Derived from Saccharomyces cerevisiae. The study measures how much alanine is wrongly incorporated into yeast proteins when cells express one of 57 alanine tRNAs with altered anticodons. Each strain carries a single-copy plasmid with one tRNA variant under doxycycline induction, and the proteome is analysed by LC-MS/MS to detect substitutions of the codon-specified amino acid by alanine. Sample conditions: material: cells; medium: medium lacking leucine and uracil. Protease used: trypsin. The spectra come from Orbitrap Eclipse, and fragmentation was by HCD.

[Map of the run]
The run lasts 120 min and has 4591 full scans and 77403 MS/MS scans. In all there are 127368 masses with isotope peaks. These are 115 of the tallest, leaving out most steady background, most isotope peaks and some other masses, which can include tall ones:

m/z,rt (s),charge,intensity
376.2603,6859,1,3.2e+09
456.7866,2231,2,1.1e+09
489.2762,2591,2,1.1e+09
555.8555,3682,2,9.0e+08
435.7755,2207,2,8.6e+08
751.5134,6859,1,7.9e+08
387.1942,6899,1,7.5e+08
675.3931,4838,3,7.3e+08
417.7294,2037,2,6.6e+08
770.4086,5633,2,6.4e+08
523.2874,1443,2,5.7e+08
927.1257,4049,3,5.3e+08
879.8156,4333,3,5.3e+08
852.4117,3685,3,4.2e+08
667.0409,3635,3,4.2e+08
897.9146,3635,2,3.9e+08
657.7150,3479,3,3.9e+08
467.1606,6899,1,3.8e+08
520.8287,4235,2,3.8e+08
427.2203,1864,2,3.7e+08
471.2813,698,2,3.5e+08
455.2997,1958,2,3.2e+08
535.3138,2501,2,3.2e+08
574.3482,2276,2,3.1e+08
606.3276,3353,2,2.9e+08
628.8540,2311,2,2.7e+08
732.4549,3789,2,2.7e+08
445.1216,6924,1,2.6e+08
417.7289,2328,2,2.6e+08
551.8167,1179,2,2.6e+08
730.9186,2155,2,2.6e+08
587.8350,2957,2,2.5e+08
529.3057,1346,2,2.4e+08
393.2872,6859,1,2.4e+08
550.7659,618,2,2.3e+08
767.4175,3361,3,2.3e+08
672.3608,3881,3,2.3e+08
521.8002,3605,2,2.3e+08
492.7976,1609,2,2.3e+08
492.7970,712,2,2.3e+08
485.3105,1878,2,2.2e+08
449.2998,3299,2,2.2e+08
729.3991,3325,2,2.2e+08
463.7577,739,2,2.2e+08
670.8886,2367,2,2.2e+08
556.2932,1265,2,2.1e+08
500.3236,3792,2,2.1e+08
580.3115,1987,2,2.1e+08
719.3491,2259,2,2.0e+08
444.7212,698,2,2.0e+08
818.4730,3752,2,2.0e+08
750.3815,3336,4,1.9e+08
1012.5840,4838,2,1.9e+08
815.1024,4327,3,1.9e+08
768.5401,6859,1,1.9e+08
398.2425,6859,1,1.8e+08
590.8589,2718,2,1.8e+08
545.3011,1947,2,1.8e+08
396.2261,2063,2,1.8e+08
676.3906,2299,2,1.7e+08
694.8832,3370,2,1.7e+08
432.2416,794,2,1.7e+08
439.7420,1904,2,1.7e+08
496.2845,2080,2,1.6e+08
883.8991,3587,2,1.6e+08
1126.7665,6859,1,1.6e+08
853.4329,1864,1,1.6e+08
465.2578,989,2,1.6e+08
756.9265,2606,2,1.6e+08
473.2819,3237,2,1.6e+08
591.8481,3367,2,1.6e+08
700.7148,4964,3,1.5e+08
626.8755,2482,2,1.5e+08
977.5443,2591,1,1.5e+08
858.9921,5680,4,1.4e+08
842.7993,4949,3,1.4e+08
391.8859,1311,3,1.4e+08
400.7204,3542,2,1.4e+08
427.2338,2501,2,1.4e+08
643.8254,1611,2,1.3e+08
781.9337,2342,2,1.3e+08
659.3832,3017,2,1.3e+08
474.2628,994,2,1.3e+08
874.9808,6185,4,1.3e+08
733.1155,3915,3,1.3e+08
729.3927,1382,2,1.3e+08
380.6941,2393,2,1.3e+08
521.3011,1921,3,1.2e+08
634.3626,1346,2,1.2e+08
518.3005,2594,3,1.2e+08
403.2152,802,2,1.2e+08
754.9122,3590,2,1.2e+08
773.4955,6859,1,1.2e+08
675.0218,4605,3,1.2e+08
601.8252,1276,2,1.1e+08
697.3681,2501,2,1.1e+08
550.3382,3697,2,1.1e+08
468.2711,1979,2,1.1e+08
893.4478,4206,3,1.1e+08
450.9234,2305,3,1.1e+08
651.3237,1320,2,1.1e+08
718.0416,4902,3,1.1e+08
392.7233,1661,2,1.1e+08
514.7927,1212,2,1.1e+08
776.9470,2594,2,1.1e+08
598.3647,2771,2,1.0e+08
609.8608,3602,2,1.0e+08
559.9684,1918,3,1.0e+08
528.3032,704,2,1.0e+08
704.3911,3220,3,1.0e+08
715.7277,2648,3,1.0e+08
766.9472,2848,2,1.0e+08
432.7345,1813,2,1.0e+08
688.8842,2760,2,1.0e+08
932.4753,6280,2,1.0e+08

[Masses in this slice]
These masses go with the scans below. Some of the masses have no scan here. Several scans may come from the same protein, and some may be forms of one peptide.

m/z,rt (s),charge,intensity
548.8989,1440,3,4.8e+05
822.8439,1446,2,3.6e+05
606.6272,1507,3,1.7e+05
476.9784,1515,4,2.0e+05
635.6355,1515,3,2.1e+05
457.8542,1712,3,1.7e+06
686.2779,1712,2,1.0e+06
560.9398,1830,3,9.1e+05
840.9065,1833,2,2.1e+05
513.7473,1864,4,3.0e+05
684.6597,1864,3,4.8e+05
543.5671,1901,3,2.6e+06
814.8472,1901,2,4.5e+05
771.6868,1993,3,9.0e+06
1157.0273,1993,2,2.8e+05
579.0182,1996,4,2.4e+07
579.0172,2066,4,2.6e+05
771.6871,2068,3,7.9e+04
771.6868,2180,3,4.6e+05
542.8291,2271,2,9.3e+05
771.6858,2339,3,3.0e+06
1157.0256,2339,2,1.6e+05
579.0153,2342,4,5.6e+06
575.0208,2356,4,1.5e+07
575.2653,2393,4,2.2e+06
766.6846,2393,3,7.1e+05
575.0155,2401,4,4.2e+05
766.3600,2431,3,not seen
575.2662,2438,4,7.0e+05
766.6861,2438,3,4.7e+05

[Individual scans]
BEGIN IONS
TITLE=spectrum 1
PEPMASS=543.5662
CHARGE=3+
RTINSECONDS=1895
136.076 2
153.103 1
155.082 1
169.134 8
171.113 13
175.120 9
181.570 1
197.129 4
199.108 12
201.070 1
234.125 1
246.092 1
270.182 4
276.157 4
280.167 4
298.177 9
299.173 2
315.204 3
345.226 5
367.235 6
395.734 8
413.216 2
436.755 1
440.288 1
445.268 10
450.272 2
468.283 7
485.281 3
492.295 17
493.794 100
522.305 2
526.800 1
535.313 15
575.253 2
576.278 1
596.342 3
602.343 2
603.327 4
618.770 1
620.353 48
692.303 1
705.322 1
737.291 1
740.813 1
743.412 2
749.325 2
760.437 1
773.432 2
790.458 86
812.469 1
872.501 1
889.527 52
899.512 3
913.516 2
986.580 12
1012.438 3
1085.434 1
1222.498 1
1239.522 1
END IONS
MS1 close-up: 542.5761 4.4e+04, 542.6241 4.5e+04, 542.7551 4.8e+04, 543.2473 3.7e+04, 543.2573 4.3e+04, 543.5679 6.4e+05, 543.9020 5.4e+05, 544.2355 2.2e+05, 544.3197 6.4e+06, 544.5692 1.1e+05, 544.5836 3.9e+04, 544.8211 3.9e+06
Possible sequences:
- MNFSHGSYEYHK[Acetyl]S (fairly high)
Protein: Pyruvate kinase 1 (CDC19, P00549)
Annotated peaks: {"276.157": "y2", "413.216": "y3", "576.278": "y4", "705.322": "y5", "1012.438": "y8", "575.253": "y9^2+", "618.770": "y10^2+", "692.303": "y11^2+", "749.325": "y12^2+", "246.092": "b2", "740.813": "y12-17^2+", "136.076": "imm(Y)"}

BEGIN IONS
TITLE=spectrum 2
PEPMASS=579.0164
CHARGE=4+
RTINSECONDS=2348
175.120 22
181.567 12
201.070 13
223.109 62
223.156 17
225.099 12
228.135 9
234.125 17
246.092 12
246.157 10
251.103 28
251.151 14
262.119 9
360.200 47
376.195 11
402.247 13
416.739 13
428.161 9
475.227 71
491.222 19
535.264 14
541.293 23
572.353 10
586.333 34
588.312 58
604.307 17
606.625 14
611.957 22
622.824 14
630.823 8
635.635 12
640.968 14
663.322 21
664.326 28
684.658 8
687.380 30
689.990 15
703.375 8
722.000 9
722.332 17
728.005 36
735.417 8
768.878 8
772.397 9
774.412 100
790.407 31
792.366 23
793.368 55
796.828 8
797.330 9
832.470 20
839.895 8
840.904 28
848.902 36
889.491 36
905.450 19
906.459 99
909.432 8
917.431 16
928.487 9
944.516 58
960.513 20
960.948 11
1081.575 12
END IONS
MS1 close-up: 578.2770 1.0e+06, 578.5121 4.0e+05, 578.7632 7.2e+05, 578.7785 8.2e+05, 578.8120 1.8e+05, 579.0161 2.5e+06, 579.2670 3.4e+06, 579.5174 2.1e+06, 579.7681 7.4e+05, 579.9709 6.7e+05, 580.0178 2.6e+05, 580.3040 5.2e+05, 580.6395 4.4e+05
Possible sequences:
- M[Oxidation]NFSHGSYEYHK[Acetyl]SVIDNAR (fairly high)
Protein: Pyruvate kinase 1 (CDC19, P00549)
Annotated peaks: {"175.120": "y1", "246.157": "y2", "360.200": "y3", "475.227": "y4", "588.312": "y5", "687.380": "y6", "774.412": "y7", "944.516": "y8", "1081.575": "y9", "541.293": "y9^2+", "622.824": "y10^2+", "768.878": "y12^2+", "840.904": "y14^2+", "909.432": "y15^2+", "606.625": "y15^3+", "635.635": "y16^3+", "684.658": "y17^3+"}
Probably co-isolated: SYLEQSWSR, charge 2, m/z 578.28; its peaks: b2 251.103, y4 535.264, y5 663.322, y6 792.366, y7 905.450

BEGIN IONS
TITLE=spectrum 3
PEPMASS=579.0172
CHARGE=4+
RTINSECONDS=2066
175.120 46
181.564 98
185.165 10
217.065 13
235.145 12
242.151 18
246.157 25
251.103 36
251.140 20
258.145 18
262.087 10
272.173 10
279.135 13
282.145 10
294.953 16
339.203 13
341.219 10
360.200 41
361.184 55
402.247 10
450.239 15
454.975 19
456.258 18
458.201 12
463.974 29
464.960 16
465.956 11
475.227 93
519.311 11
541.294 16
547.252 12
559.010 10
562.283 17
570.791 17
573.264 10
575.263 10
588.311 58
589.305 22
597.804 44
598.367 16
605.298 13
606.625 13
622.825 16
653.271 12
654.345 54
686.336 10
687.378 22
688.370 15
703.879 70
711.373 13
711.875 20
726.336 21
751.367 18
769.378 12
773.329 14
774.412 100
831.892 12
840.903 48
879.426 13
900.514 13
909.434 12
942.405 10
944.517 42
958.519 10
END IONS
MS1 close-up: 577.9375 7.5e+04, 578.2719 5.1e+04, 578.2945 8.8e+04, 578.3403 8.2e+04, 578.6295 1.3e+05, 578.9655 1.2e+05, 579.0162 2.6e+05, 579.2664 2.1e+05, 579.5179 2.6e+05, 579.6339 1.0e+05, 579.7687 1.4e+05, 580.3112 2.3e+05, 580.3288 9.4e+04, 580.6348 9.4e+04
Same precursor as scan 2, but 5 min earlier. Recurring here: scan 2's y6, y7, y8, y9^2+, y10^2+, y14^2+, y15^2+ and y15^3+.
Possible sequences:
- M[Oxidation]NFSHGSYEYHK[Acetyl]SVIDNAR (high)
Protein: Pyruvate kinase 1 (CDC19, P00549)
Annotated peaks: {"175.120": "y1", "246.157": "y2", "360.200": "y3", "475.227": "y4", "588.311": "y5", "687.378": "y6", "774.412": "y7", "944.517": "y8", "541.294": "y9^2+", "622.825": "y10^2+", "840.903": "y14^2+", "909.434": "y15^2+", "606.625": "y15^3+", "262.087": "b2", "458.201": "y4-17", "831.892": "y14-18^2+"}

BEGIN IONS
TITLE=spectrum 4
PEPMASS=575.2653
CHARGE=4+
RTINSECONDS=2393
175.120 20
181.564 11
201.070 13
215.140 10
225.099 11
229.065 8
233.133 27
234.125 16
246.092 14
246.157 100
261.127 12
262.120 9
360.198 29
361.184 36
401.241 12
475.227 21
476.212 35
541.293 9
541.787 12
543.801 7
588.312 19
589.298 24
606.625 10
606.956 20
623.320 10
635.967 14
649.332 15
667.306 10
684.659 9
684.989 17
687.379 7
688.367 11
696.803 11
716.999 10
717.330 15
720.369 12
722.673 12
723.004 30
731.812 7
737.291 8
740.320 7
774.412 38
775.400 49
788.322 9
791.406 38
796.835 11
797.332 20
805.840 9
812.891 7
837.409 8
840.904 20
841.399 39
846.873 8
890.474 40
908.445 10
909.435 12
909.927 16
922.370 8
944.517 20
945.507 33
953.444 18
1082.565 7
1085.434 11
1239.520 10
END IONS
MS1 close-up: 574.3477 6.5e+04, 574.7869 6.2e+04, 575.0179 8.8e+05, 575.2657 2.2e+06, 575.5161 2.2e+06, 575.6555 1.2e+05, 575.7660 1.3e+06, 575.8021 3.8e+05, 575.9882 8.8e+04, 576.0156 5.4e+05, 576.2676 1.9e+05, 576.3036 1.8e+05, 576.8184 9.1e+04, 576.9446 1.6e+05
Compared with scan 2, this peptide measures about 15.00 Da lighter. Shared peaks include that scan's y1, y2, y3, y4, y5, y6 and y7.
Possible sequences:
- MNFSHGSYEYHK[Carbamyl]SVIDNAR (fairly high)
Protein: Pyruvate kinase 1 (CDC19, P00549)
Annotated peaks: {"175.120": "y1", "246.157": "y2", "360.198": "y3", "475.227": "y4", "588.312": "y5", "687.379": "y6", "774.412": "y7", "945.507": "y8", "1082.565": "y9", "541.787": "y9^2+", "623.320": "y10^2+", "812.891": "y13^2+", "841.399": "y14^2+", "909.927": "y15^2+", "606.956": "y15^3+", "953.444": "y16^2+", "635.967": "y16^3+", "684.989": "y17^3+", "723.004": "y18^3+", "246.092": "b2", "229.065": "b2-17", "797.332": "b13-18^2+", "846.873": "b14-18^2+", "225.099": "int. SH", "234.125": "int. NF-28", "262.120": "int. NF"}

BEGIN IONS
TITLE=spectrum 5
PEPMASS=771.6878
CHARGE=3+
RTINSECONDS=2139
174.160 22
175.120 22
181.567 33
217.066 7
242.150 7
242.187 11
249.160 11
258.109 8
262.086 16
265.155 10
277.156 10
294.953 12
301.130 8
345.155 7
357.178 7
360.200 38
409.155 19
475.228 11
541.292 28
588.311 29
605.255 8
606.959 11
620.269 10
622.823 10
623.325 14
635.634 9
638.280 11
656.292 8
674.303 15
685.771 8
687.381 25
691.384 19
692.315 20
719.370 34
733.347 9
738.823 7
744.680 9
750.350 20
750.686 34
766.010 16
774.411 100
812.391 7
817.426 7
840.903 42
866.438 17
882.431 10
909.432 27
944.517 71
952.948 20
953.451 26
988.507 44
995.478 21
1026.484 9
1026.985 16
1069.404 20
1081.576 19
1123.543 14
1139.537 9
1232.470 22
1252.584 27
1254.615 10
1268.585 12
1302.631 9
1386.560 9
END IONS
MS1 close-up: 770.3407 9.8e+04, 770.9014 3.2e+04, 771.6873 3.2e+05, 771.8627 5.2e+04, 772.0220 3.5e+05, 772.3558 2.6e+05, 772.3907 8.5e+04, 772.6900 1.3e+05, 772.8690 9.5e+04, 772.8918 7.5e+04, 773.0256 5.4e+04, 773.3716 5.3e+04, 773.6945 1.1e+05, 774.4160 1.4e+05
Same neutral mass as scan 3, in a different charge state. The peaks in common include scan 3's y5, y6, y7, y8, y9^2+, y10^2+, y14^2+ and y15^2+.
Possible sequences:
- M[Oxidation]NFSHGSYEYHK[Acetyl]SVIDNAR (high)
Protein: Pyruvate kinase 1 (CDC19, P00549)
Annotated peaks: {"175.120": "y1", "360.200": "y3", "475.228": "y4", "588.311": "y5", "687.381": "y6", "774.411": "y7", "944.517": "y8", "1081.576": "y9", "541.292": "y9^2+", "622.823": "y10^2+", "812.391": "y13^2+", "840.903": "y14^2+", "909.432": "y15^2+", "952.948": "y16^2+", "635.634": "y16^3+", "1026.484": "y17^2+", "262.086": "b2", "409.155": "b3", "1069.404": "b9", "1232.470": "b10", "345.155": "b3-64", "750.350": "precursor-64^3+", "766.010": "precursor-17^3+", "301.130": "int. YH", "623.325": "y10^2+ isotope", "750.686": "precursor-64^3+ isotope", "953.451": "y16^2+ isotope", "1026.985": "y17^2+ isotope"}

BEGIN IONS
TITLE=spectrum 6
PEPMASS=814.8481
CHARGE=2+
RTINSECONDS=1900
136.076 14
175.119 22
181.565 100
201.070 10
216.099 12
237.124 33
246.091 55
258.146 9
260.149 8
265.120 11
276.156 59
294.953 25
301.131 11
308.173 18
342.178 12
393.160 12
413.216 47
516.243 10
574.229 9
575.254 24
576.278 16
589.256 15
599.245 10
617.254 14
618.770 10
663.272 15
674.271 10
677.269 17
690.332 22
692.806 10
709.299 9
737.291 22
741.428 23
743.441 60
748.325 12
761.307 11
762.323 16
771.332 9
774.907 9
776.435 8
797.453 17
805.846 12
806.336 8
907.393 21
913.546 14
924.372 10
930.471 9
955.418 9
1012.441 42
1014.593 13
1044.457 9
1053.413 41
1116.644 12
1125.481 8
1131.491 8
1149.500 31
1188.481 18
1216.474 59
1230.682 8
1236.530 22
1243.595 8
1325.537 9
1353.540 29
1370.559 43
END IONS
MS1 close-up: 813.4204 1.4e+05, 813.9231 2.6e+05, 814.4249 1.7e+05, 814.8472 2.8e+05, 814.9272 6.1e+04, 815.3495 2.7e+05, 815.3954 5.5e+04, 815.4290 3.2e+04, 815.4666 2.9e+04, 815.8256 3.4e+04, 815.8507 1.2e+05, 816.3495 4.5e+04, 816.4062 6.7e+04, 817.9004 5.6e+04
The same neutral mass as scan 1, in a different charge state and at about the same time. Shared peaks include that scan's b2, y2, y3, y4, y8, y9^2+ and y10^2+.
Possible sequences:
- MNFSHGSYEYHK[Acetyl]S (high)
Protein: Pyruvate kinase 1 (CDC19, P00549)
Annotated peaks: {"276.156": "y2", "413.216": "y3", "576.278": "y4", "955.418": "y7", "1012.441": "y8", "1149.500": "y9", "575.254": "y9^2+", "1236.530": "y10", "618.770": "y10^2+", "246.091": "b2", "393.160": "b3", "617.254": "b5", "674.271": "b6", "761.307": "b7", "924.372": "b8", "1053.413": "b9", "1216.474": "b10", "1353.540": "b11", "677.269": "b11^2+", "762.323": "b12^2+", "258.146": "y2-18", "1131.491": "y9-18", "599.245": "b5-18", "589.256": "a5", "1188.481": "a10", "1325.537": "a11", "805.846": "precursor-18^2+", "806.336": "precursor-17^2+", "301.131": "int. YH", "308.173": "int. HK[Acetyl]", "136.076": "imm(Y)"}

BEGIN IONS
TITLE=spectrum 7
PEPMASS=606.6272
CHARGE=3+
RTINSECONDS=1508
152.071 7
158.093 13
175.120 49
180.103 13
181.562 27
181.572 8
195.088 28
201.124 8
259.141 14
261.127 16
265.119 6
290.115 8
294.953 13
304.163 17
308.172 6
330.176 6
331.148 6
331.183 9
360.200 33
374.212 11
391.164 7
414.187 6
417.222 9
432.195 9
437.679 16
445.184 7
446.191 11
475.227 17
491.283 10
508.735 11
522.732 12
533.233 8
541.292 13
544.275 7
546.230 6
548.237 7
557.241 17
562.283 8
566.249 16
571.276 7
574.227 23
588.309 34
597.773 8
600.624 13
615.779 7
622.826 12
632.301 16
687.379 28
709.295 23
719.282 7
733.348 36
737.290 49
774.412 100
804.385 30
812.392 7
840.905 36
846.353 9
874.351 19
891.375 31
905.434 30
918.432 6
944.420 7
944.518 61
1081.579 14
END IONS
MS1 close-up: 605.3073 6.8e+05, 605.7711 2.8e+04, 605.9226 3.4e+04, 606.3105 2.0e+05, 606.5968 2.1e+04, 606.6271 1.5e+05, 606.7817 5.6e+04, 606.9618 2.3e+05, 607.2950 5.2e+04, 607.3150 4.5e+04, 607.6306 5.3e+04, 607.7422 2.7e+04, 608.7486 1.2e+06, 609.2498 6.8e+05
Compared with scan 2, the neutral mass is about 495.18 Da lighter. The peaks in common include that scan's y5, y6, y7, y8, y9, y9^2+, y10^2+ and y14^2+.
Possible sequences:
- HGSYEYHK[Acetyl]SVIDNAR (high)
Protein: Pyruvate kinase 1 (CDC19, P00549)
Annotated peaks: {"175.120": "y1", "360.200": "y3", "475.227": "y4", "588.309": "y5", "687.379": "y6", "774.412": "y7", "944.518": "y8", "1081.579": "y9", "541.292": "y9^2+", "622.826": "y10^2+", "812.392": "y13^2+", "840.905": "y14^2+", "195.088": "b2", "445.184": "b4", "574.227": "b5", "737.290": "b6", "874.351": "b7", "437.679": "b7^2+", "522.732": "b8^2+", "566.249": "b9^2+", "615.779": "b10^2+", "158.093": "y1-17", "719.282": "b6-18", "557.241": "b9-18^2+", "546.230": "a5", "709.295": "a6", "846.353": "a7", "600.624": "precursor-18^3+", "308.172": "int. HK[Acetyl]"}

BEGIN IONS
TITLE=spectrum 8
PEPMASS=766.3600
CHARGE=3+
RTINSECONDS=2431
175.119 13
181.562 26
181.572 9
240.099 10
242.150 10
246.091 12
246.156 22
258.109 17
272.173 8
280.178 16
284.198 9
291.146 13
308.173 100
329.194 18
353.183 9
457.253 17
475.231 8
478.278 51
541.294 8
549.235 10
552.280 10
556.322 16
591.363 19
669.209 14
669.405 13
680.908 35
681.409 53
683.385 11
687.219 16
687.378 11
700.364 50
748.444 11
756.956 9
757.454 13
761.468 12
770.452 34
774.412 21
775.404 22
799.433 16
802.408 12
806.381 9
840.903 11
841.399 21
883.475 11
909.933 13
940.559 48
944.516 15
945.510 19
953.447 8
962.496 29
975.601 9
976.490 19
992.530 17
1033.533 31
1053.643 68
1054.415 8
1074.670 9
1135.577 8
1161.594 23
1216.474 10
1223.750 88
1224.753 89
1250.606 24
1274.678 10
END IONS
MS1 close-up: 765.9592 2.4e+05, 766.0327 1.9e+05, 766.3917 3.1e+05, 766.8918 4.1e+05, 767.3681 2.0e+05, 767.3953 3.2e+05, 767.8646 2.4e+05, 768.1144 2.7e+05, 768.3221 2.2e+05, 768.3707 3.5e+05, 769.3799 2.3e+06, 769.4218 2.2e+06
Relative to scan 2, the neutral mass is about 15.98 Da lighter. The peaks in common include that scan's y1, y2, y4, y6, y7, y8, y9^2+ and y14^2+.
Possible sequences:
- MNFSHGSYEYHK[Acetyl]SVIDNAR (fairly high)
Protein: Pyruvate kinase 1 (CDC19, P00549)
Annotated peaks: {"175.119": "y1", "246.156": "y2", "475.231": "y4", "687.378": "y6", "774.412": "y7", "944.516": "y8", "541.294": "y9^2+", "840.903": "y14^2+", "246.091": "b2", "1216.474": "b10", "841.399": "y14^2+ isotope"}

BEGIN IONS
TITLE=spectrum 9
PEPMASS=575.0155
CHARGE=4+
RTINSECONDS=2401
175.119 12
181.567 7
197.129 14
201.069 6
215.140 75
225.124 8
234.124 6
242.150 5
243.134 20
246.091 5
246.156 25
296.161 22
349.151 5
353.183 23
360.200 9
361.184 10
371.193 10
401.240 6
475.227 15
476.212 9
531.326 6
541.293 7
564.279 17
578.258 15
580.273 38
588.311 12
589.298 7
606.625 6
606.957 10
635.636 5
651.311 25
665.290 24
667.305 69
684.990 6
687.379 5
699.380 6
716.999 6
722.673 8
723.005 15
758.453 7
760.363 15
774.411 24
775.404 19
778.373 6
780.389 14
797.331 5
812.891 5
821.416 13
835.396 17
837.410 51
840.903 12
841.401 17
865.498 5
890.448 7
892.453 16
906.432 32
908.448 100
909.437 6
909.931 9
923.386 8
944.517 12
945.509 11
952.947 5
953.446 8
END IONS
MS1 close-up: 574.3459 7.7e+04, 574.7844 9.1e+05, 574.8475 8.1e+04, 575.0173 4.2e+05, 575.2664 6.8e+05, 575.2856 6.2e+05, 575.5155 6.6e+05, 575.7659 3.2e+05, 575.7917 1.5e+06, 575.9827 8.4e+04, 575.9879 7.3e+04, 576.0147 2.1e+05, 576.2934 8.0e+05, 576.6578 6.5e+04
Same neutral mass as scan 8, in a different charge state. Recurring here: that scan's y1, y2, y4, y6, y7, y8, y9^2+ and y14^2+.
Possible sequences:
- MNFSHGSYEYHK[Acetyl]SVIDNAR (high)
Protein: Pyruvate kinase 1 (CDC19, P00549)
Annotated peaks: {"175.119": "y1", "246.156": "y2", "360.200": "y3", "475.227": "y4", "588.311": "y5", "687.379": "y6", "774.411": "y7", "944.517": "y8", "541.293": "y9^2+", "840.903": "y14^2+", "909.437": "y15^2+", "606.625": "y15^3+", "952.947": "y16^2+", "635.636": "y16^3+", "722.673": "y18^3+", "246.091": "b2", "760.363": "y12-17^2+", "797.331": "b13-17^2+", "606.957": "y15^3+ isotope", "723.005": "y18^3+ isotope", "841.401": "y14^2+ isotope", "909.931": "y15^2+ isotope", "953.446": "y16^2+ isotope"}

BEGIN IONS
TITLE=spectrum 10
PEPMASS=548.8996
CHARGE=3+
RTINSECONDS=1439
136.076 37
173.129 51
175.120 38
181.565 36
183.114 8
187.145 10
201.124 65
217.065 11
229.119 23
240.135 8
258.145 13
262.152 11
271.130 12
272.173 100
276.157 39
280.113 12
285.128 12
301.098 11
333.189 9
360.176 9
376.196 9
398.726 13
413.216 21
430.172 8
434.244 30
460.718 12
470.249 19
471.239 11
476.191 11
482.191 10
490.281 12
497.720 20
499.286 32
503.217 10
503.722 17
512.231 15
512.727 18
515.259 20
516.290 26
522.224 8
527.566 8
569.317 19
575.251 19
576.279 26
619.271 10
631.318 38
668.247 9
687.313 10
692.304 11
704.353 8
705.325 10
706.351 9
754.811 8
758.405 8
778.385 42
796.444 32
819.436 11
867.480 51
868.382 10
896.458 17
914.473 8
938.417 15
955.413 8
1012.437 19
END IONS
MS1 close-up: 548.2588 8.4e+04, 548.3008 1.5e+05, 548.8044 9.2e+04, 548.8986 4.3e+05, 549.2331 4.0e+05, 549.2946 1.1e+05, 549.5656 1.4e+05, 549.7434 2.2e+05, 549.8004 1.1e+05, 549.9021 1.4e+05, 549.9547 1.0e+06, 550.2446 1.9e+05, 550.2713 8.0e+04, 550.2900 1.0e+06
Compared with scan 6, the neutral mass is about 16.00 Da heavier. Shared peaks include scan 6's y2, y3, y4, y7, y8 and y9^2+.
Possible sequences:
- M[Oxidation]NFSHGSYEYHK[Acetyl]S (high)
Protein: Pyruvate kinase 1 (CDC19, P00549)
Annotated peaks: {"276.157": "y2", "413.216": "y3", "576.279": "y4", "705.325": "y5", "868.382": "y6", "955.413": "y7", "1012.437": "y8", "575.251": "y9^2+", "692.304": "y11^2+", "258.145": "y2-18", "687.313": "y5-18", "497.720": "y8-18^2+", "527.566": "precursor-64^3+", "136.076": "imm(Y)"}

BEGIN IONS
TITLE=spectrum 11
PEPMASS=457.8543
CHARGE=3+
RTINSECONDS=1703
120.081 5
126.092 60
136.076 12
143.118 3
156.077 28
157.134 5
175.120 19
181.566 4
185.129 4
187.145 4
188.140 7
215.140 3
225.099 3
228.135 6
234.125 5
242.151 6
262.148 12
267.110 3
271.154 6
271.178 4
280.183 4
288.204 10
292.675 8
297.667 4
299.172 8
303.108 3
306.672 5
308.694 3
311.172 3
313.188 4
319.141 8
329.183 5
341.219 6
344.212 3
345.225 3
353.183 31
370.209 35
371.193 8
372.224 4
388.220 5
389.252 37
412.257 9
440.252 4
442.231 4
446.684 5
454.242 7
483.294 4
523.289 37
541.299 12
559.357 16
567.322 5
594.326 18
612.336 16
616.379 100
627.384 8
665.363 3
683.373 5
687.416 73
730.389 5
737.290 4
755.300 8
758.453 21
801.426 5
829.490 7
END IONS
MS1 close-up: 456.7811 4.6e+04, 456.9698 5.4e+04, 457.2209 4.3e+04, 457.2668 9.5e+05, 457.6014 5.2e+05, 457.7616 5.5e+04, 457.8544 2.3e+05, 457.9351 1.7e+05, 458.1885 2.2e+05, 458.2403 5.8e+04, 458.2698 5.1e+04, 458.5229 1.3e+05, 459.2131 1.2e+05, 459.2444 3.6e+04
Relative to scan 1, the neutral mass is about 257.14 Da lighter. Shifted by that mass, divided by the ion's charge: that scan's y3 to 156.077 (y1 here), y4 to 319.141 (y2 here), y8 to 755.300 (y6 here), y9^2+ to 446.684 (y7^2+ here).
Possible sequences:
- MNFSHGSYEYH (low)
Protein: Pyruvate kinase 1 (CDC19, P00549), if the peptide is right
Annotated peaks: {"156.077": "y1", "319.141": "y2", "755.300": "y6", "446.684": "y7^2+", "737.290": "y6-18", "120.081": "imm(F)", "136.076": "imm(Y)"}

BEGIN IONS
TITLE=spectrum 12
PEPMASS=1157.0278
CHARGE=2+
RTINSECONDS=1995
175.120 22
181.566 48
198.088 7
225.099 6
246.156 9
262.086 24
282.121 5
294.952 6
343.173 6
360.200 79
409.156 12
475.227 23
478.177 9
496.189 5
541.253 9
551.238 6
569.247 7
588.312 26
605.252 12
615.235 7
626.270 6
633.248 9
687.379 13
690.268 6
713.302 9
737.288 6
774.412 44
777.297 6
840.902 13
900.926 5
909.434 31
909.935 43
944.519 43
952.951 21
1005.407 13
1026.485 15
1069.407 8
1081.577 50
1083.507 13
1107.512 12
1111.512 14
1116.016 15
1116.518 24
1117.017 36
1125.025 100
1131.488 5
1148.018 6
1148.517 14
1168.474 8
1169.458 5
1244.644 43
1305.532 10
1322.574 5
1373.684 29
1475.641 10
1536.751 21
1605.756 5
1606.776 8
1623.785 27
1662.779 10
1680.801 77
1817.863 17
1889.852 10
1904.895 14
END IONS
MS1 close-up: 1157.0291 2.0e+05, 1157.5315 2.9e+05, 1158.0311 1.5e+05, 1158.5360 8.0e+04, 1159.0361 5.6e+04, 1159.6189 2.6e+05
The same neutral mass as scan 5, at another charge, but 2 min earlier. Shared peaks include scan 5's y6, y7, y8, y9, y14^2+, y15^2+, y16^2+ and y17^2+.
Possible sequences:
- M[Oxidation]NFSHGSYEYHK[Acetyl]SVIDNAR (high)
Protein: Pyruvate kinase 1 (CDC19, P00549)
Annotated peaks: {"175.120": "y1", "246.156": "y2", "360.200": "y3", "475.227": "y4", "588.312": "y5", "687.379": "y6", "774.412": "y7", "944.519": "y8", "1081.577": "y9", "1244.644": "y10", "1373.684": "y11", "1536.751": "y12", "1623.785": "y13", "1680.801": "y14", "840.902": "y14^2+", "1817.863": "y15", "909.434": "y15^2+", "1904.895": "y16", "952.951": "y16^2+", "1026.485": "y17^2+", "1083.507": "y18^2+", "262.086": "b2", "409.156": "b3", "496.189": "b4", "633.248": "b5", "690.268": "b6", "777.297": "b7", "1069.407": "b9", "343.173": "y3-17", "1605.756": "y13-18", "1662.779": "y14-18", "900.926": "y15-17^2+", "198.088": "b2-64", "478.177": "b4-18", "569.247": "b5-64", "615.235": "b5-18", "626.270": "b6-64", "713.302": "b7-64", "1005.407": "b9-64", "1168.474": "b10-64", "1305.532": "b11-64", "1475.641": "b12-64", "1889.852": "b16-64", "605.252": "a5", "1125.025": "precursor-64^2+", "1148.018": "precursor-18^2+", "1148.517": "precursor-17^2+", "225.099": "int. SH", "282.121": "int. SHG", "909.935": "y15^2+ isotope"}

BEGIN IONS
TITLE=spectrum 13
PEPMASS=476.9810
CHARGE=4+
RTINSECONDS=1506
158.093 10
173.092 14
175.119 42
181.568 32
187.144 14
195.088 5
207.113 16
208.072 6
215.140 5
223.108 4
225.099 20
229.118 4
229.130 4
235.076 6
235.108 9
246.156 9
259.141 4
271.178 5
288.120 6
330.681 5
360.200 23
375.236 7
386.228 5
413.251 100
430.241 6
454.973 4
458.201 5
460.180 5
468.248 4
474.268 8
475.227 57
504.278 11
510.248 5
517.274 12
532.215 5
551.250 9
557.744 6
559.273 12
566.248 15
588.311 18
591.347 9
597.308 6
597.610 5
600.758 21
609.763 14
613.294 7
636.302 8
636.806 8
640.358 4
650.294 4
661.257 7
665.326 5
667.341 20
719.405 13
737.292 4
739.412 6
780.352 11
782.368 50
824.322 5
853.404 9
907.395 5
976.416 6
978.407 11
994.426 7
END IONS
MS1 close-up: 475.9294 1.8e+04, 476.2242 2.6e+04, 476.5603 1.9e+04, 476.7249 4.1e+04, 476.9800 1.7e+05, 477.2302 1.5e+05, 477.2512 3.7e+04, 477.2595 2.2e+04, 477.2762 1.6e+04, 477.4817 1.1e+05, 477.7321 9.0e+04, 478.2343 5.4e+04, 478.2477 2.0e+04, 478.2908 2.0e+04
Against scan 7, this peptide measures about 87.04 Da heavier. The peaks in common include scan 7's y1, y3, y4 and y5. Shifted by that mass, divided by the ion's charge: scan 7's b4 to 532.215 (b5 here), b5 to 661.257 (b6 here), b6 to 824.322 (b7 here), b8^2+ to 566.248 (b9^2+ here), b9^2+ to 609.763 (b10^2+ here).
Possible sequences:
- SHGSYEYHK[Acetyl]SVIDNAR (high)
Protein: Pyruvate kinase 1 (CDC19, P00549)
Annotated peaks: {"175.119": "y1", "246.156": "y2", "360.200": "y3", "475.227": "y4", "588.311": "y5", "225.099": "b2", "532.215": "b5", "661.257": "b6", "824.322": "b7", "566.248": "b9^2+", "609.763": "b10^2+", "158.093": "y1-17", "229.130": "y2-17", "458.201": "y4-17", "600.758": "b10-18^2+", "650.294": "b11-18^2+"}

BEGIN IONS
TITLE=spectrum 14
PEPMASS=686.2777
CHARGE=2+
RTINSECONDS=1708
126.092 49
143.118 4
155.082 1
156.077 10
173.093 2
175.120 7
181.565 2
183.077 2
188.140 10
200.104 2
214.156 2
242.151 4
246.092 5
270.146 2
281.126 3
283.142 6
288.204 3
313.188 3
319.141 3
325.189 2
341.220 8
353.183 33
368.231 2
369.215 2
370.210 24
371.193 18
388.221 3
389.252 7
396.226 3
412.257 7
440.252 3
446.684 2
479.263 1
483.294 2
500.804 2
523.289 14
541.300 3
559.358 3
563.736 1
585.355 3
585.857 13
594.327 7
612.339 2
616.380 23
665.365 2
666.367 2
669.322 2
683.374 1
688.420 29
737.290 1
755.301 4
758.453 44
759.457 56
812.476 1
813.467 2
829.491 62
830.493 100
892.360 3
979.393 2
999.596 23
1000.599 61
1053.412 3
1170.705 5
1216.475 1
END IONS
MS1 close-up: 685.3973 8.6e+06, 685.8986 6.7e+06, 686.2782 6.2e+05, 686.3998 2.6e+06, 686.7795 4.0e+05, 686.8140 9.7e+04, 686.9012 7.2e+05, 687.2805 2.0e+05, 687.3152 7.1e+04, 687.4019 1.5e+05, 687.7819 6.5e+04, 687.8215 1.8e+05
Relative to scan 1, this peptide measures about 257.14 Da lighter. The peaks in common include scan 1's b2. Shifted by that mass, divided by the ion's charge: that scan's y3 to 156.077 (y1 here), y4 to 319.141 (y2 here), y8 to 755.301 (y6 here), y9^2+ to 446.684 (y7^2+ here), y11^2+ to 563.736 (y9^2+ here).
Possible sequences:
- MNFSHGSYEYH (medium)
Protein: Pyruvate kinase 1 (CDC19, P00549), if the peptide is right
Annotated peaks: {"156.077": "y1", "319.141": "y2", "755.301": "y6", "892.360": "y7", "446.684": "y7^2+", "979.393": "y8", "563.736": "y9^2+", "246.092": "b2", "1053.412": "b9", "1216.475": "b10", "737.290": "y6-18"}

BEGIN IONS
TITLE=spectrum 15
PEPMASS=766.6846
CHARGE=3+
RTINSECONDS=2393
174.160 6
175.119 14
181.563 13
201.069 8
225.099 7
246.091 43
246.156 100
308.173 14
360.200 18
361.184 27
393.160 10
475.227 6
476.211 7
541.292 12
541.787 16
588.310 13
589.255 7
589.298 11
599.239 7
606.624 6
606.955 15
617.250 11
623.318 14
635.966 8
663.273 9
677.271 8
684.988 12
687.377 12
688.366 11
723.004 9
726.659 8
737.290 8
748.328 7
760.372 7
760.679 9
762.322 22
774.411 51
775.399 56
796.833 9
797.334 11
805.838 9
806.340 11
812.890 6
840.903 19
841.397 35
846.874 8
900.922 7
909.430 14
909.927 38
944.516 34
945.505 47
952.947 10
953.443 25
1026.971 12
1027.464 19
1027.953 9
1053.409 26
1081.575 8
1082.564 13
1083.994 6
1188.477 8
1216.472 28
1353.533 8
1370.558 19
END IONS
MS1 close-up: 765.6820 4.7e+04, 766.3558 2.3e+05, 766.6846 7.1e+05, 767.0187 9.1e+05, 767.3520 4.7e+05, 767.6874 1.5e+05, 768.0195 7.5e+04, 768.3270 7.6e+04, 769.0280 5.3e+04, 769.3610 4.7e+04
Same neutral mass as scan 4, at another charge and at about the same time. The peaks in common include that scan's y10^2+, y13^2+, y14^2+, y15^2+, y16^2+, y16^3+, y17^3+ and y18^3+.
Possible sequences:
- MNFSHGSYEYHK[Carbamyl]SVIDNAR (fairly high)
Protein: Pyruvate kinase 1 (CDC19, P00549)
Annotated peaks: {"175.119": "y1", "246.156": "y2", "360.200": "y3", "475.227": "y4", "588.310": "y5", "687.377": "y6", "774.411": "y7", "945.505": "y8", "1082.564": "y9", "541.787": "y9^2+", "623.318": "y10^2+", "812.890": "y13^2+", "841.397": "y14^2+", "909.927": "y15^2+", "953.443": "y16^2+", "635.966": "y16^3+", "1026.971": "y17^2+", "684.988": "y17^3+", "1083.994": "y18^2+", "723.004": "y18^3+", "246.091": "b2", "393.160": "b3", "617.250": "b5", "1053.409": "b9", "1216.472": "b10", "1353.533": "b11", "677.271": "b11^2+", "806.340": "b13^2+", "760.372": "y12-18^2+", "900.922": "y15-18^2+", "599.239": "b5-18", "797.334": "b13-18^2+", "846.874": "b14-18^2+", "589.255": "a5", "1188.477": "a10", "760.679": "precursor-18^3+", "225.099": "int. SH", "1027.464": "y17^2+ isotope"}

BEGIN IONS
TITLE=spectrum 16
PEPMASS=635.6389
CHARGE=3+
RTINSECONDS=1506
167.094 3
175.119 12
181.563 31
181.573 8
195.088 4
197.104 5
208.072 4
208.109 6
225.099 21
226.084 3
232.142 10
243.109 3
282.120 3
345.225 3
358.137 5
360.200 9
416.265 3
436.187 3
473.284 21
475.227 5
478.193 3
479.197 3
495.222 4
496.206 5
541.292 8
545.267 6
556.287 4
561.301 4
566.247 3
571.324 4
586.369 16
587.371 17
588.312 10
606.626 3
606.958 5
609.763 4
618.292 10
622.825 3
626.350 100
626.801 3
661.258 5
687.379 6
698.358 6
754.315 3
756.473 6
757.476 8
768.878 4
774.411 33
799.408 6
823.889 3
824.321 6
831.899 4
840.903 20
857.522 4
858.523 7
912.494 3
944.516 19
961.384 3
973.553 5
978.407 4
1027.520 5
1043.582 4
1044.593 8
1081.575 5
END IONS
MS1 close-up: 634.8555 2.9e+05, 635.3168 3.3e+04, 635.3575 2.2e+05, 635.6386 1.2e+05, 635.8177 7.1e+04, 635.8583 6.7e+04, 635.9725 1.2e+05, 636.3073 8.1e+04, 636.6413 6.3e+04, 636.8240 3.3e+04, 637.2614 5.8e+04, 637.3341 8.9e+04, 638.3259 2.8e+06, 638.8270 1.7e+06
Same neutral mass as scan 13, at another charge and at about the same time. Shared peaks include scan 13's b6, b7, b9^2+, b10^2+, y1, y3, y4 and y5.
Possible sequences:
- SHGSYEYHK[Acetyl]SVIDNAR (high)
Protein: Pyruvate kinase 1 (CDC19, P00549)
Annotated peaks: {"175.119": "y1", "360.200": "y3", "475.227": "y4", "588.312": "y5", "687.379": "y6", "774.411": "y7", "944.516": "y8", "1081.575": "y9", "541.292": "y9^2+", "622.825": "y10^2+", "768.878": "y12^2+", "840.903": "y14^2+", "606.626": "y15^3+", "225.099": "b2", "282.120": "b3", "661.258": "b6", "824.321": "b7", "961.384": "b8", "566.247": "b9^2+", "609.763": "b10^2+", "831.899": "y14-18^2+", "197.104": "a2", "606.958": "y15^3+ isotope"}

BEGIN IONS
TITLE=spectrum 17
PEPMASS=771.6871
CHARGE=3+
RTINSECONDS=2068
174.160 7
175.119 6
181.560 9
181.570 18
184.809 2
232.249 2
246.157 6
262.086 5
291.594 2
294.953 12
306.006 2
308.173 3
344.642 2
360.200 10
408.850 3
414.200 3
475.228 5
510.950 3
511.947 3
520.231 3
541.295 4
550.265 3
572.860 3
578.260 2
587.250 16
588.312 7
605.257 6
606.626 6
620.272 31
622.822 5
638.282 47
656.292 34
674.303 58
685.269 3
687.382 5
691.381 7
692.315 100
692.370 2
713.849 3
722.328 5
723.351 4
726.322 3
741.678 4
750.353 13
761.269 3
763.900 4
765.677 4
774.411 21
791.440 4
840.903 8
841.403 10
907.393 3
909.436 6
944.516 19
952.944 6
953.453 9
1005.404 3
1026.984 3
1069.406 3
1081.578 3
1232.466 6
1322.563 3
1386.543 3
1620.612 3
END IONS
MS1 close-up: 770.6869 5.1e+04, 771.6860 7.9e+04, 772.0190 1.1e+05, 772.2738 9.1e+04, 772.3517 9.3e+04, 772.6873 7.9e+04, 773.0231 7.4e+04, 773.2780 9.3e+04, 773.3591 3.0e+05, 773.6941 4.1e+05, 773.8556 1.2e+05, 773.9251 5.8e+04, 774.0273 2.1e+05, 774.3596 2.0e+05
The same neutral mass as scan 3, in a different charge state and at about the same time. The peaks in common include scan 3's y5, y6, y7, y8, y9^2+, y10^2+, y14^2+ and y15^2+.
Possible sequences:
- M[Oxidation]NFSHGSYEYHK[Acetyl]SVIDNAR (high)
Protein: Pyruvate kinase 1 (CDC19, P00549)
Annotated peaks: {"175.119": "y1", "246.157": "y2", "360.200": "y3", "475.228": "y4", "588.312": "y5", "687.382": "y6", "774.411": "y7", "944.516": "y8", "1081.578": "y9", "541.295": "y9^2+", "622.822": "y10^2+", "840.903": "y14^2+", "909.436": "y15^2+", "952.944": "y16^2+", "262.086": "b2", "1069.406": "b9", "1232.466": "b10", "685.269": "b11^2+", "1005.404": "b9-64", "750.353": "precursor-64^3+", "765.677": "precursor-18^3+", "414.200": "int. IDNA", "841.403": "y14^2+ isotope", "953.453": "y16^2+ isotope"}

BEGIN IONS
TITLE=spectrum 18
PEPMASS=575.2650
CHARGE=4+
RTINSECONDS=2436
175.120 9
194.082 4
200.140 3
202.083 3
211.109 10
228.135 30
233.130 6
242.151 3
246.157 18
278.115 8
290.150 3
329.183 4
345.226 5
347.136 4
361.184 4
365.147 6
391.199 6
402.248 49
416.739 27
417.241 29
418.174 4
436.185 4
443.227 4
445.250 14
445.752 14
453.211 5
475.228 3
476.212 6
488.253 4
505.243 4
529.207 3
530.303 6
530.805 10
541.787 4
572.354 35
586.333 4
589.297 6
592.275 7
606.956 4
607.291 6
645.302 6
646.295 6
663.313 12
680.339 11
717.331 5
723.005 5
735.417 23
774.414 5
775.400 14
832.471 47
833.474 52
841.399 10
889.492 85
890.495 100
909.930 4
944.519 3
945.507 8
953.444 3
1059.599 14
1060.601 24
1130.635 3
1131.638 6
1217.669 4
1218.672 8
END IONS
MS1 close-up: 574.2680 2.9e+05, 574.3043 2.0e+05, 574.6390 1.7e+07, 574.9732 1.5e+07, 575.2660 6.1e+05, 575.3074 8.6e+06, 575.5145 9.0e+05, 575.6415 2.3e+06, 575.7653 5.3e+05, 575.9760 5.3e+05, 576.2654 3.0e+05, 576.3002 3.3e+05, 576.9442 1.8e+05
Possible sequences:
- MNFSHGSYEYHK[Carbamyl]SVIDNAR (low)
Protein: Pyruvate kinase 1 (CDC19, P00549), if the peptide is right
Annotated peaks: {"175.120": "y1", "246.157": "y2", "475.228": "y4", "774.414": "y7", "945.507": "y8", "541.787": "y9^2+", "841.399": "y14^2+", "909.930": "y15^2+", "606.956": "y15^3+", "953.444": "y16^2+", "723.005": "y18^3+", "607.291": "y15^3+ isotope"}

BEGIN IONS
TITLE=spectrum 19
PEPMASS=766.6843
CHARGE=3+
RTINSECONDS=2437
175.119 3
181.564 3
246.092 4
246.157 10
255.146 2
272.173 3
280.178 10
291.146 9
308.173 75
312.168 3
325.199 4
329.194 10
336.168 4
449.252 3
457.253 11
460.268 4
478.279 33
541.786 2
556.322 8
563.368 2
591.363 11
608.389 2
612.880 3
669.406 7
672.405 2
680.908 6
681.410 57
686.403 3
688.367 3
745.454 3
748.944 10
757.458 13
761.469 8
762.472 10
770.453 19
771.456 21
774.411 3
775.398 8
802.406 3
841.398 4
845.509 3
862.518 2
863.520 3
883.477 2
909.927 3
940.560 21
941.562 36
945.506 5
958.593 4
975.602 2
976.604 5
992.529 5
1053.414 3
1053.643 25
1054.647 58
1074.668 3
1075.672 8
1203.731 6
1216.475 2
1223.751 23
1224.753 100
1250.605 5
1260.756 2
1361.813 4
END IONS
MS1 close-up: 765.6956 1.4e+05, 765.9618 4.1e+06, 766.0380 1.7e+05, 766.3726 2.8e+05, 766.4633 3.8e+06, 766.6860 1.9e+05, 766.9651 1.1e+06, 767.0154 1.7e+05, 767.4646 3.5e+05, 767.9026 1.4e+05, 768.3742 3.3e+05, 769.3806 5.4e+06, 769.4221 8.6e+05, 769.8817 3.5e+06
Possible sequences:
- MNFSHGSYEYHK[Carbamyl]SVIDNAR (low)
Protein: Pyruvate kinase 1 (CDC19, P00549), if the peptide is right
Annotated peaks: {"175.119": "y1", "246.157": "y2", "774.411": "y7", "945.506": "y8", "541.786": "y9^2+", "841.398": "y14^2+", "909.927": "y15^2+", "246.092": "b2", "1053.414": "b9", "1216.475": "b10"}

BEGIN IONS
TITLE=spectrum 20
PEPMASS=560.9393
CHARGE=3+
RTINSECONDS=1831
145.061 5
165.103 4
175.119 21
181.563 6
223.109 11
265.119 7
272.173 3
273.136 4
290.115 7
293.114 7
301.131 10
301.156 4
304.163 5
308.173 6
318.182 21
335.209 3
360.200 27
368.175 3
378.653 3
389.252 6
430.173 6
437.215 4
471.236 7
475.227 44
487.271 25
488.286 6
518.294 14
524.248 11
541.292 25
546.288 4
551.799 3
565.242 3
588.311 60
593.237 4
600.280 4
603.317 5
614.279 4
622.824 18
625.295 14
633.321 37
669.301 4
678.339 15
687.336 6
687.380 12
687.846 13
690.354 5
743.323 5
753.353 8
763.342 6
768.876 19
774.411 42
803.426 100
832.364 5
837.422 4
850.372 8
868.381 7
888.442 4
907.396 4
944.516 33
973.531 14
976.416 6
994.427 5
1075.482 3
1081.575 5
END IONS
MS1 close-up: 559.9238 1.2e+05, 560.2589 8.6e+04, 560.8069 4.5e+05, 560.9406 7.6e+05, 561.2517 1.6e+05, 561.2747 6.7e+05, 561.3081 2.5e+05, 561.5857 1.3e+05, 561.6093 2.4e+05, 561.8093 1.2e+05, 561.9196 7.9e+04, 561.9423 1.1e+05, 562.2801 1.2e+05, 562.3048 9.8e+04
Compared with scan 7, the neutral mass is about 137.06 Da lighter. Shared peaks include that scan's y4, y5, y6, y7, y8, y9, y9^2+ and y10^2+.
Possible sequences:
- GSYEYHK[Acetyl]SVIDNAR (high)
Protein: Pyruvate kinase 1 (CDC19, P00549)
Annotated peaks: {"175.119": "y1", "360.200": "y3", "475.227": "y4", "588.311": "y5", "687.380": "y6", "774.411": "y7", "944.516": "y8", "1081.575": "y9", "541.292": "y9^2+", "622.824": "y10^2+", "768.876": "y12^2+", "145.061": "b2", "907.396": "b7", "994.427": "b8", "678.339": "y11-18^2+", "290.115": "b3-18", "976.416": "b8-18", "1075.482": "b9-18", "265.119": "int. YE-28", "273.136": "int. YH-28", "293.114": "int. YE", "301.131": "int. YH", "308.173": "int. HK[Acetyl]", "430.173": "int. EYH", "471.236": "int. YHK[Acetyl]", "593.237": "int. YEYH", "600.280": "int. EYHK[Acetyl]"}

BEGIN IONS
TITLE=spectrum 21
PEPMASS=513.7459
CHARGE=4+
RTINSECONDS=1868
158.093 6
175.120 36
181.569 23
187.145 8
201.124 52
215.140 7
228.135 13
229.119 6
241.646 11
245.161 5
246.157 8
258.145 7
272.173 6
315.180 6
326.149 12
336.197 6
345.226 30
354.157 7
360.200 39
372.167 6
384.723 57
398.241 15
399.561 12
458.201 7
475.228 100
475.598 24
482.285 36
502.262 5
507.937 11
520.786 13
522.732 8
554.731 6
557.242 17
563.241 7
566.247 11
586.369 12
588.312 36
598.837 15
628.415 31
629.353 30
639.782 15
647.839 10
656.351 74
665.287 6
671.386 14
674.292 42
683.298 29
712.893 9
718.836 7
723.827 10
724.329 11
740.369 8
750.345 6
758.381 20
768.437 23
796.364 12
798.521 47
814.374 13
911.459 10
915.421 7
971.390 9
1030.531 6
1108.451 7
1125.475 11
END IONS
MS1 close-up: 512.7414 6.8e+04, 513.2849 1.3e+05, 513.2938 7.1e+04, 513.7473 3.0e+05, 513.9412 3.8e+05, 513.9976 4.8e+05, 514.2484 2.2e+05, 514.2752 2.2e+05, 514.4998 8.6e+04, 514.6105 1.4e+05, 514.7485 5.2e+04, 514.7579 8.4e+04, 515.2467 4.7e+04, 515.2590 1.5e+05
Compared with scan 13, the neutral mass is about 147.06 Da heavier. Shared peaks include scan 13's y1, y2, y3, y4 and y5. Shifted by that mass, divided by the ion's charge: scan 13's b2 to 372.167 (b3 here), b7 to 971.390 (b8 here), b9^2+ to 639.782 (b10^2+ here), b10^2+ to 683.298 (b11^2+ here).
Possible sequences:
- FSHGSYEYHK[Acetyl]SVIDNAR (high)
Protein: Pyruvate kinase 1 (CDC19, P00549)
Annotated peaks: {"175.120": "y1", "246.157": "y2", "360.200": "y3", "475.228": "y4", "588.312": "y5", "372.167": "b3", "971.390": "b8", "1108.451": "b9", "554.731": "b9^2+", "639.782": "b10^2+", "683.298": "b11^2+", "158.093": "y1-17", "458.201": "y4-17", "354.157": "b3-18", "674.292": "b11-18^2+", "723.827": "b12-18^2+", "724.329": "b12-18^2+ isotope"}

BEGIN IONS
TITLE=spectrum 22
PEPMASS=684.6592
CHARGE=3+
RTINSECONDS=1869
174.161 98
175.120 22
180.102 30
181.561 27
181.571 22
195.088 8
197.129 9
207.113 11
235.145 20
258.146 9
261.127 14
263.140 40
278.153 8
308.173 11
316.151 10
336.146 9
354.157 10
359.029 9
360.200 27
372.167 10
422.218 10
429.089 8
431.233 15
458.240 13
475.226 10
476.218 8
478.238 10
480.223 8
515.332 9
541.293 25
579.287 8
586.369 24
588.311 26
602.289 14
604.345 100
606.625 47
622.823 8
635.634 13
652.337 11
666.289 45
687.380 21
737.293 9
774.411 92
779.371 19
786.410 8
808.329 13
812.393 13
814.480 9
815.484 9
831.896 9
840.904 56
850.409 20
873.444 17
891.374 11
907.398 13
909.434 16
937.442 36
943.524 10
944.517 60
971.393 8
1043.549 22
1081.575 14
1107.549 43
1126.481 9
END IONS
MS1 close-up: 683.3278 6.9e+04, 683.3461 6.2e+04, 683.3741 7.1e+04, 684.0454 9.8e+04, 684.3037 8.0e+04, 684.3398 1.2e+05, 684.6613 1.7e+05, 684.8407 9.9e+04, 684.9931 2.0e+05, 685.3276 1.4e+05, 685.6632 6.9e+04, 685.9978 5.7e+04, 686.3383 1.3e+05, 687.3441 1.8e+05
The same neutral mass as scan 21, at another charge and at about the same time. The peaks in common include that scan's b3, b8, y1, y3, y4 and y5.
Possible sequences:
- FSHGSYEYHK[Acetyl]SVIDNAR (high)
Protein: Pyruvate kinase 1 (CDC19, P00549)
Annotated peaks: {"175.120": "y1", "360.200": "y3", "475.226": "y4", "588.311": "y5", "687.380": "y6", "774.411": "y7", "944.517": "y8", "1081.575": "y9", "541.293": "y9^2+", "622.823": "y10^2+", "812.393": "y13^2+", "840.904": "y14^2+", "909.434": "y15^2+", "606.625": "y15^3+", "635.634": "y16^3+", "372.167": "b3", "808.329": "b7", "971.393": "b8", "831.896": "y14-18^2+", "354.157": "b3-18", "207.113": "a2"}

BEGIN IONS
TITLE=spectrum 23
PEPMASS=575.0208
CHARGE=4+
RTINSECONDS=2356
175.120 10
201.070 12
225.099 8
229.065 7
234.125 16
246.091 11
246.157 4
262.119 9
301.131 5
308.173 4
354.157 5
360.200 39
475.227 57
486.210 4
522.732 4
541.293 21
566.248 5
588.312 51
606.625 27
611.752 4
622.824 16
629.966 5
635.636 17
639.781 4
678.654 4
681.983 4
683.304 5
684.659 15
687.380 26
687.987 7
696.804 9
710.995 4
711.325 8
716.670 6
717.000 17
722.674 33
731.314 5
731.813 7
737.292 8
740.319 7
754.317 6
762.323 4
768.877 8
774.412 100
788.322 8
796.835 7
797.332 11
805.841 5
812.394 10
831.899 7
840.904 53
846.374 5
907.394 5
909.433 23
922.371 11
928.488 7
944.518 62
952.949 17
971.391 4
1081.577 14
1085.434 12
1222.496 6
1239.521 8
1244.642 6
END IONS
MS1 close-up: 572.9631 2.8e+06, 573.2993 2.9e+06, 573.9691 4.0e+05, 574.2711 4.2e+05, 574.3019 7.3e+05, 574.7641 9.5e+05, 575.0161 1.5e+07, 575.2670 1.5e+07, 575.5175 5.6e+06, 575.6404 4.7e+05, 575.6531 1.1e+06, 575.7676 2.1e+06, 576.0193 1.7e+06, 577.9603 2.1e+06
Same neutral mass as scan 8, in a different charge state. Shared peaks include scan 8's y1, y2, y4, y6, y7, y8, y9^2+ and y14^2+.
Possible sequences:
- MNFSHGSYEYHK[Acetyl]SVIDNAR (high)
Protein: Pyruvate kinase 1 (CDC19, P00549)
Annotated peaks: {"175.120": "y1", "246.157": "y2", "360.200": "y3", "475.227": "y4", "588.312": "y5", "687.380": "y6", "774.412": "y7", "944.518": "y8", "1081.577": "y9", "541.293": "y9^2+", "1244.642": "y10", "622.824": "y10^2+", "768.877": "y12^2+", "812.394": "y13^2+", "840.904": "y14^2+", "909.433": "y15^2+", "606.625": "y15^3+", "952.949": "y16^2+", "635.636": "y16^3+", "684.659": "y17^3+", "722.674": "y18^3+", "246.091": "b2", "762.323": "b12^2+", "805.841": "b13^2+", "831.899": "y14-18^2+", "229.065": "b2-17", "796.835": "b13-18^2+", "797.332": "b13-17^2+", "846.374": "b14-18^2+", "225.099": "int. SH", "234.125": "int. NF-28", "262.119": "int. NF", "301.131": "int. YH", "308.173": "int. HK[Acetyl]", "486.210": "int. NFSH"}

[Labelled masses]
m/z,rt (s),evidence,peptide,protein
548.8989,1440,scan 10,M[Oxidation]NFSHGSYEYHK[Acetyl]S,CDC19
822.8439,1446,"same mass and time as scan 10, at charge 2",M[Oxidation]NFSHGSYEYHK[Acetyl]S,CDC19
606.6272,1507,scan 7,HGSYEYHK[Acetyl]SVIDNAR,CDC19
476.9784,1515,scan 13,SHGSYEYHK[Acetyl]SVIDNAR,CDC19
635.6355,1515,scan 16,SHGSYEYHK[Acetyl]SVIDNAR,CDC19
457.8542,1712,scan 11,MNFSHGSYEYH (uncertain),"CDC19, if the peptide is right"
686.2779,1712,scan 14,MNFSHGSYEYH (uncertain),"CDC19, if the peptide is right"
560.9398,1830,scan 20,GSYEYHK[Acetyl]SVIDNAR,CDC19
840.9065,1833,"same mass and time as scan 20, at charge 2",GSYEYHK[Acetyl]SVIDNAR,CDC19
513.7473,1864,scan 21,FSHGSYEYHK[Acetyl]SVIDNAR,CDC19
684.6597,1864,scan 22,FSHGSYEYHK[Acetyl]SVIDNAR,CDC19
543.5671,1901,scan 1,MNFSHGSYEYHK[Acetyl]S,CDC19
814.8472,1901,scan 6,MNFSHGSYEYHK[Acetyl]S,CDC19
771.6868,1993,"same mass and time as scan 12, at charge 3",M[Oxidation]NFSHGSYEYHK[Acetyl]SVIDNAR,CDC19
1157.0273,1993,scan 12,M[Oxidation]NFSHGSYEYHK[Acetyl]SVIDNAR,CDC19
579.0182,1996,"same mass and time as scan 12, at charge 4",M[Oxidation]NFSHGSYEYHK[Acetyl]SVIDNAR,CDC19
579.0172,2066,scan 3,M[Oxidation]NFSHGSYEYHK[Acetyl]SVIDNAR,CDC19
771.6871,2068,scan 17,M[Oxidation]NFSHGSYEYHK[Acetyl]SVIDNAR,CDC19
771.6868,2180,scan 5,M[Oxidation]NFSHGSYEYHK[Acetyl]SVIDNAR,CDC19
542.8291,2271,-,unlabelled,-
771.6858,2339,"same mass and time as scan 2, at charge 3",M[Oxidation]NFSHGSYEYHK[Acetyl]SVIDNAR,CDC19
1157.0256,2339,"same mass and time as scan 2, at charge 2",M[Oxidation]NFSHGSYEYHK[Acetyl]SVIDNAR,CDC19
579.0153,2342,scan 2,M[Oxidation]NFSHGSYEYHK[Acetyl]SVIDNAR,CDC19
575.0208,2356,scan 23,MNFSHGSYEYHK[Acetyl]SVIDNAR,CDC19
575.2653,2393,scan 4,MNFSHGSYEYHK[Carbamyl]SVIDNAR,CDC19
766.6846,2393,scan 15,MNFSHGSYEYHK[Carbamyl]SVIDNAR,CDC19
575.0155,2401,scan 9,MNFSHGSYEYHK[Acetyl]SVIDNAR,CDC19
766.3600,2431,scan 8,MNFSHGSYEYHK[Acetyl]SVIDNAR,CDC19
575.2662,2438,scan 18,MNFSHGSYEYHK[Carbamyl]SVIDNAR (only a guess),"CDC19, if the peptide is right"
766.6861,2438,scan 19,MNFSHGSYEYHK[Carbamyl]SVIDNAR (only a guess),"CDC19, if the peptide is right"

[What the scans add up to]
- Scans 1, 2, 3, 4, 5, 6, 7, 8, 9, 10, 12, 13, 15, 16, 17, 20, 21, 22 and 23: 6 peptides of Pyruvate kinase 1 (CDC19, P00549). These scans cover residues 50-68 of its 500 residues. Scans 11, 14, 18 and 19 may belong here too.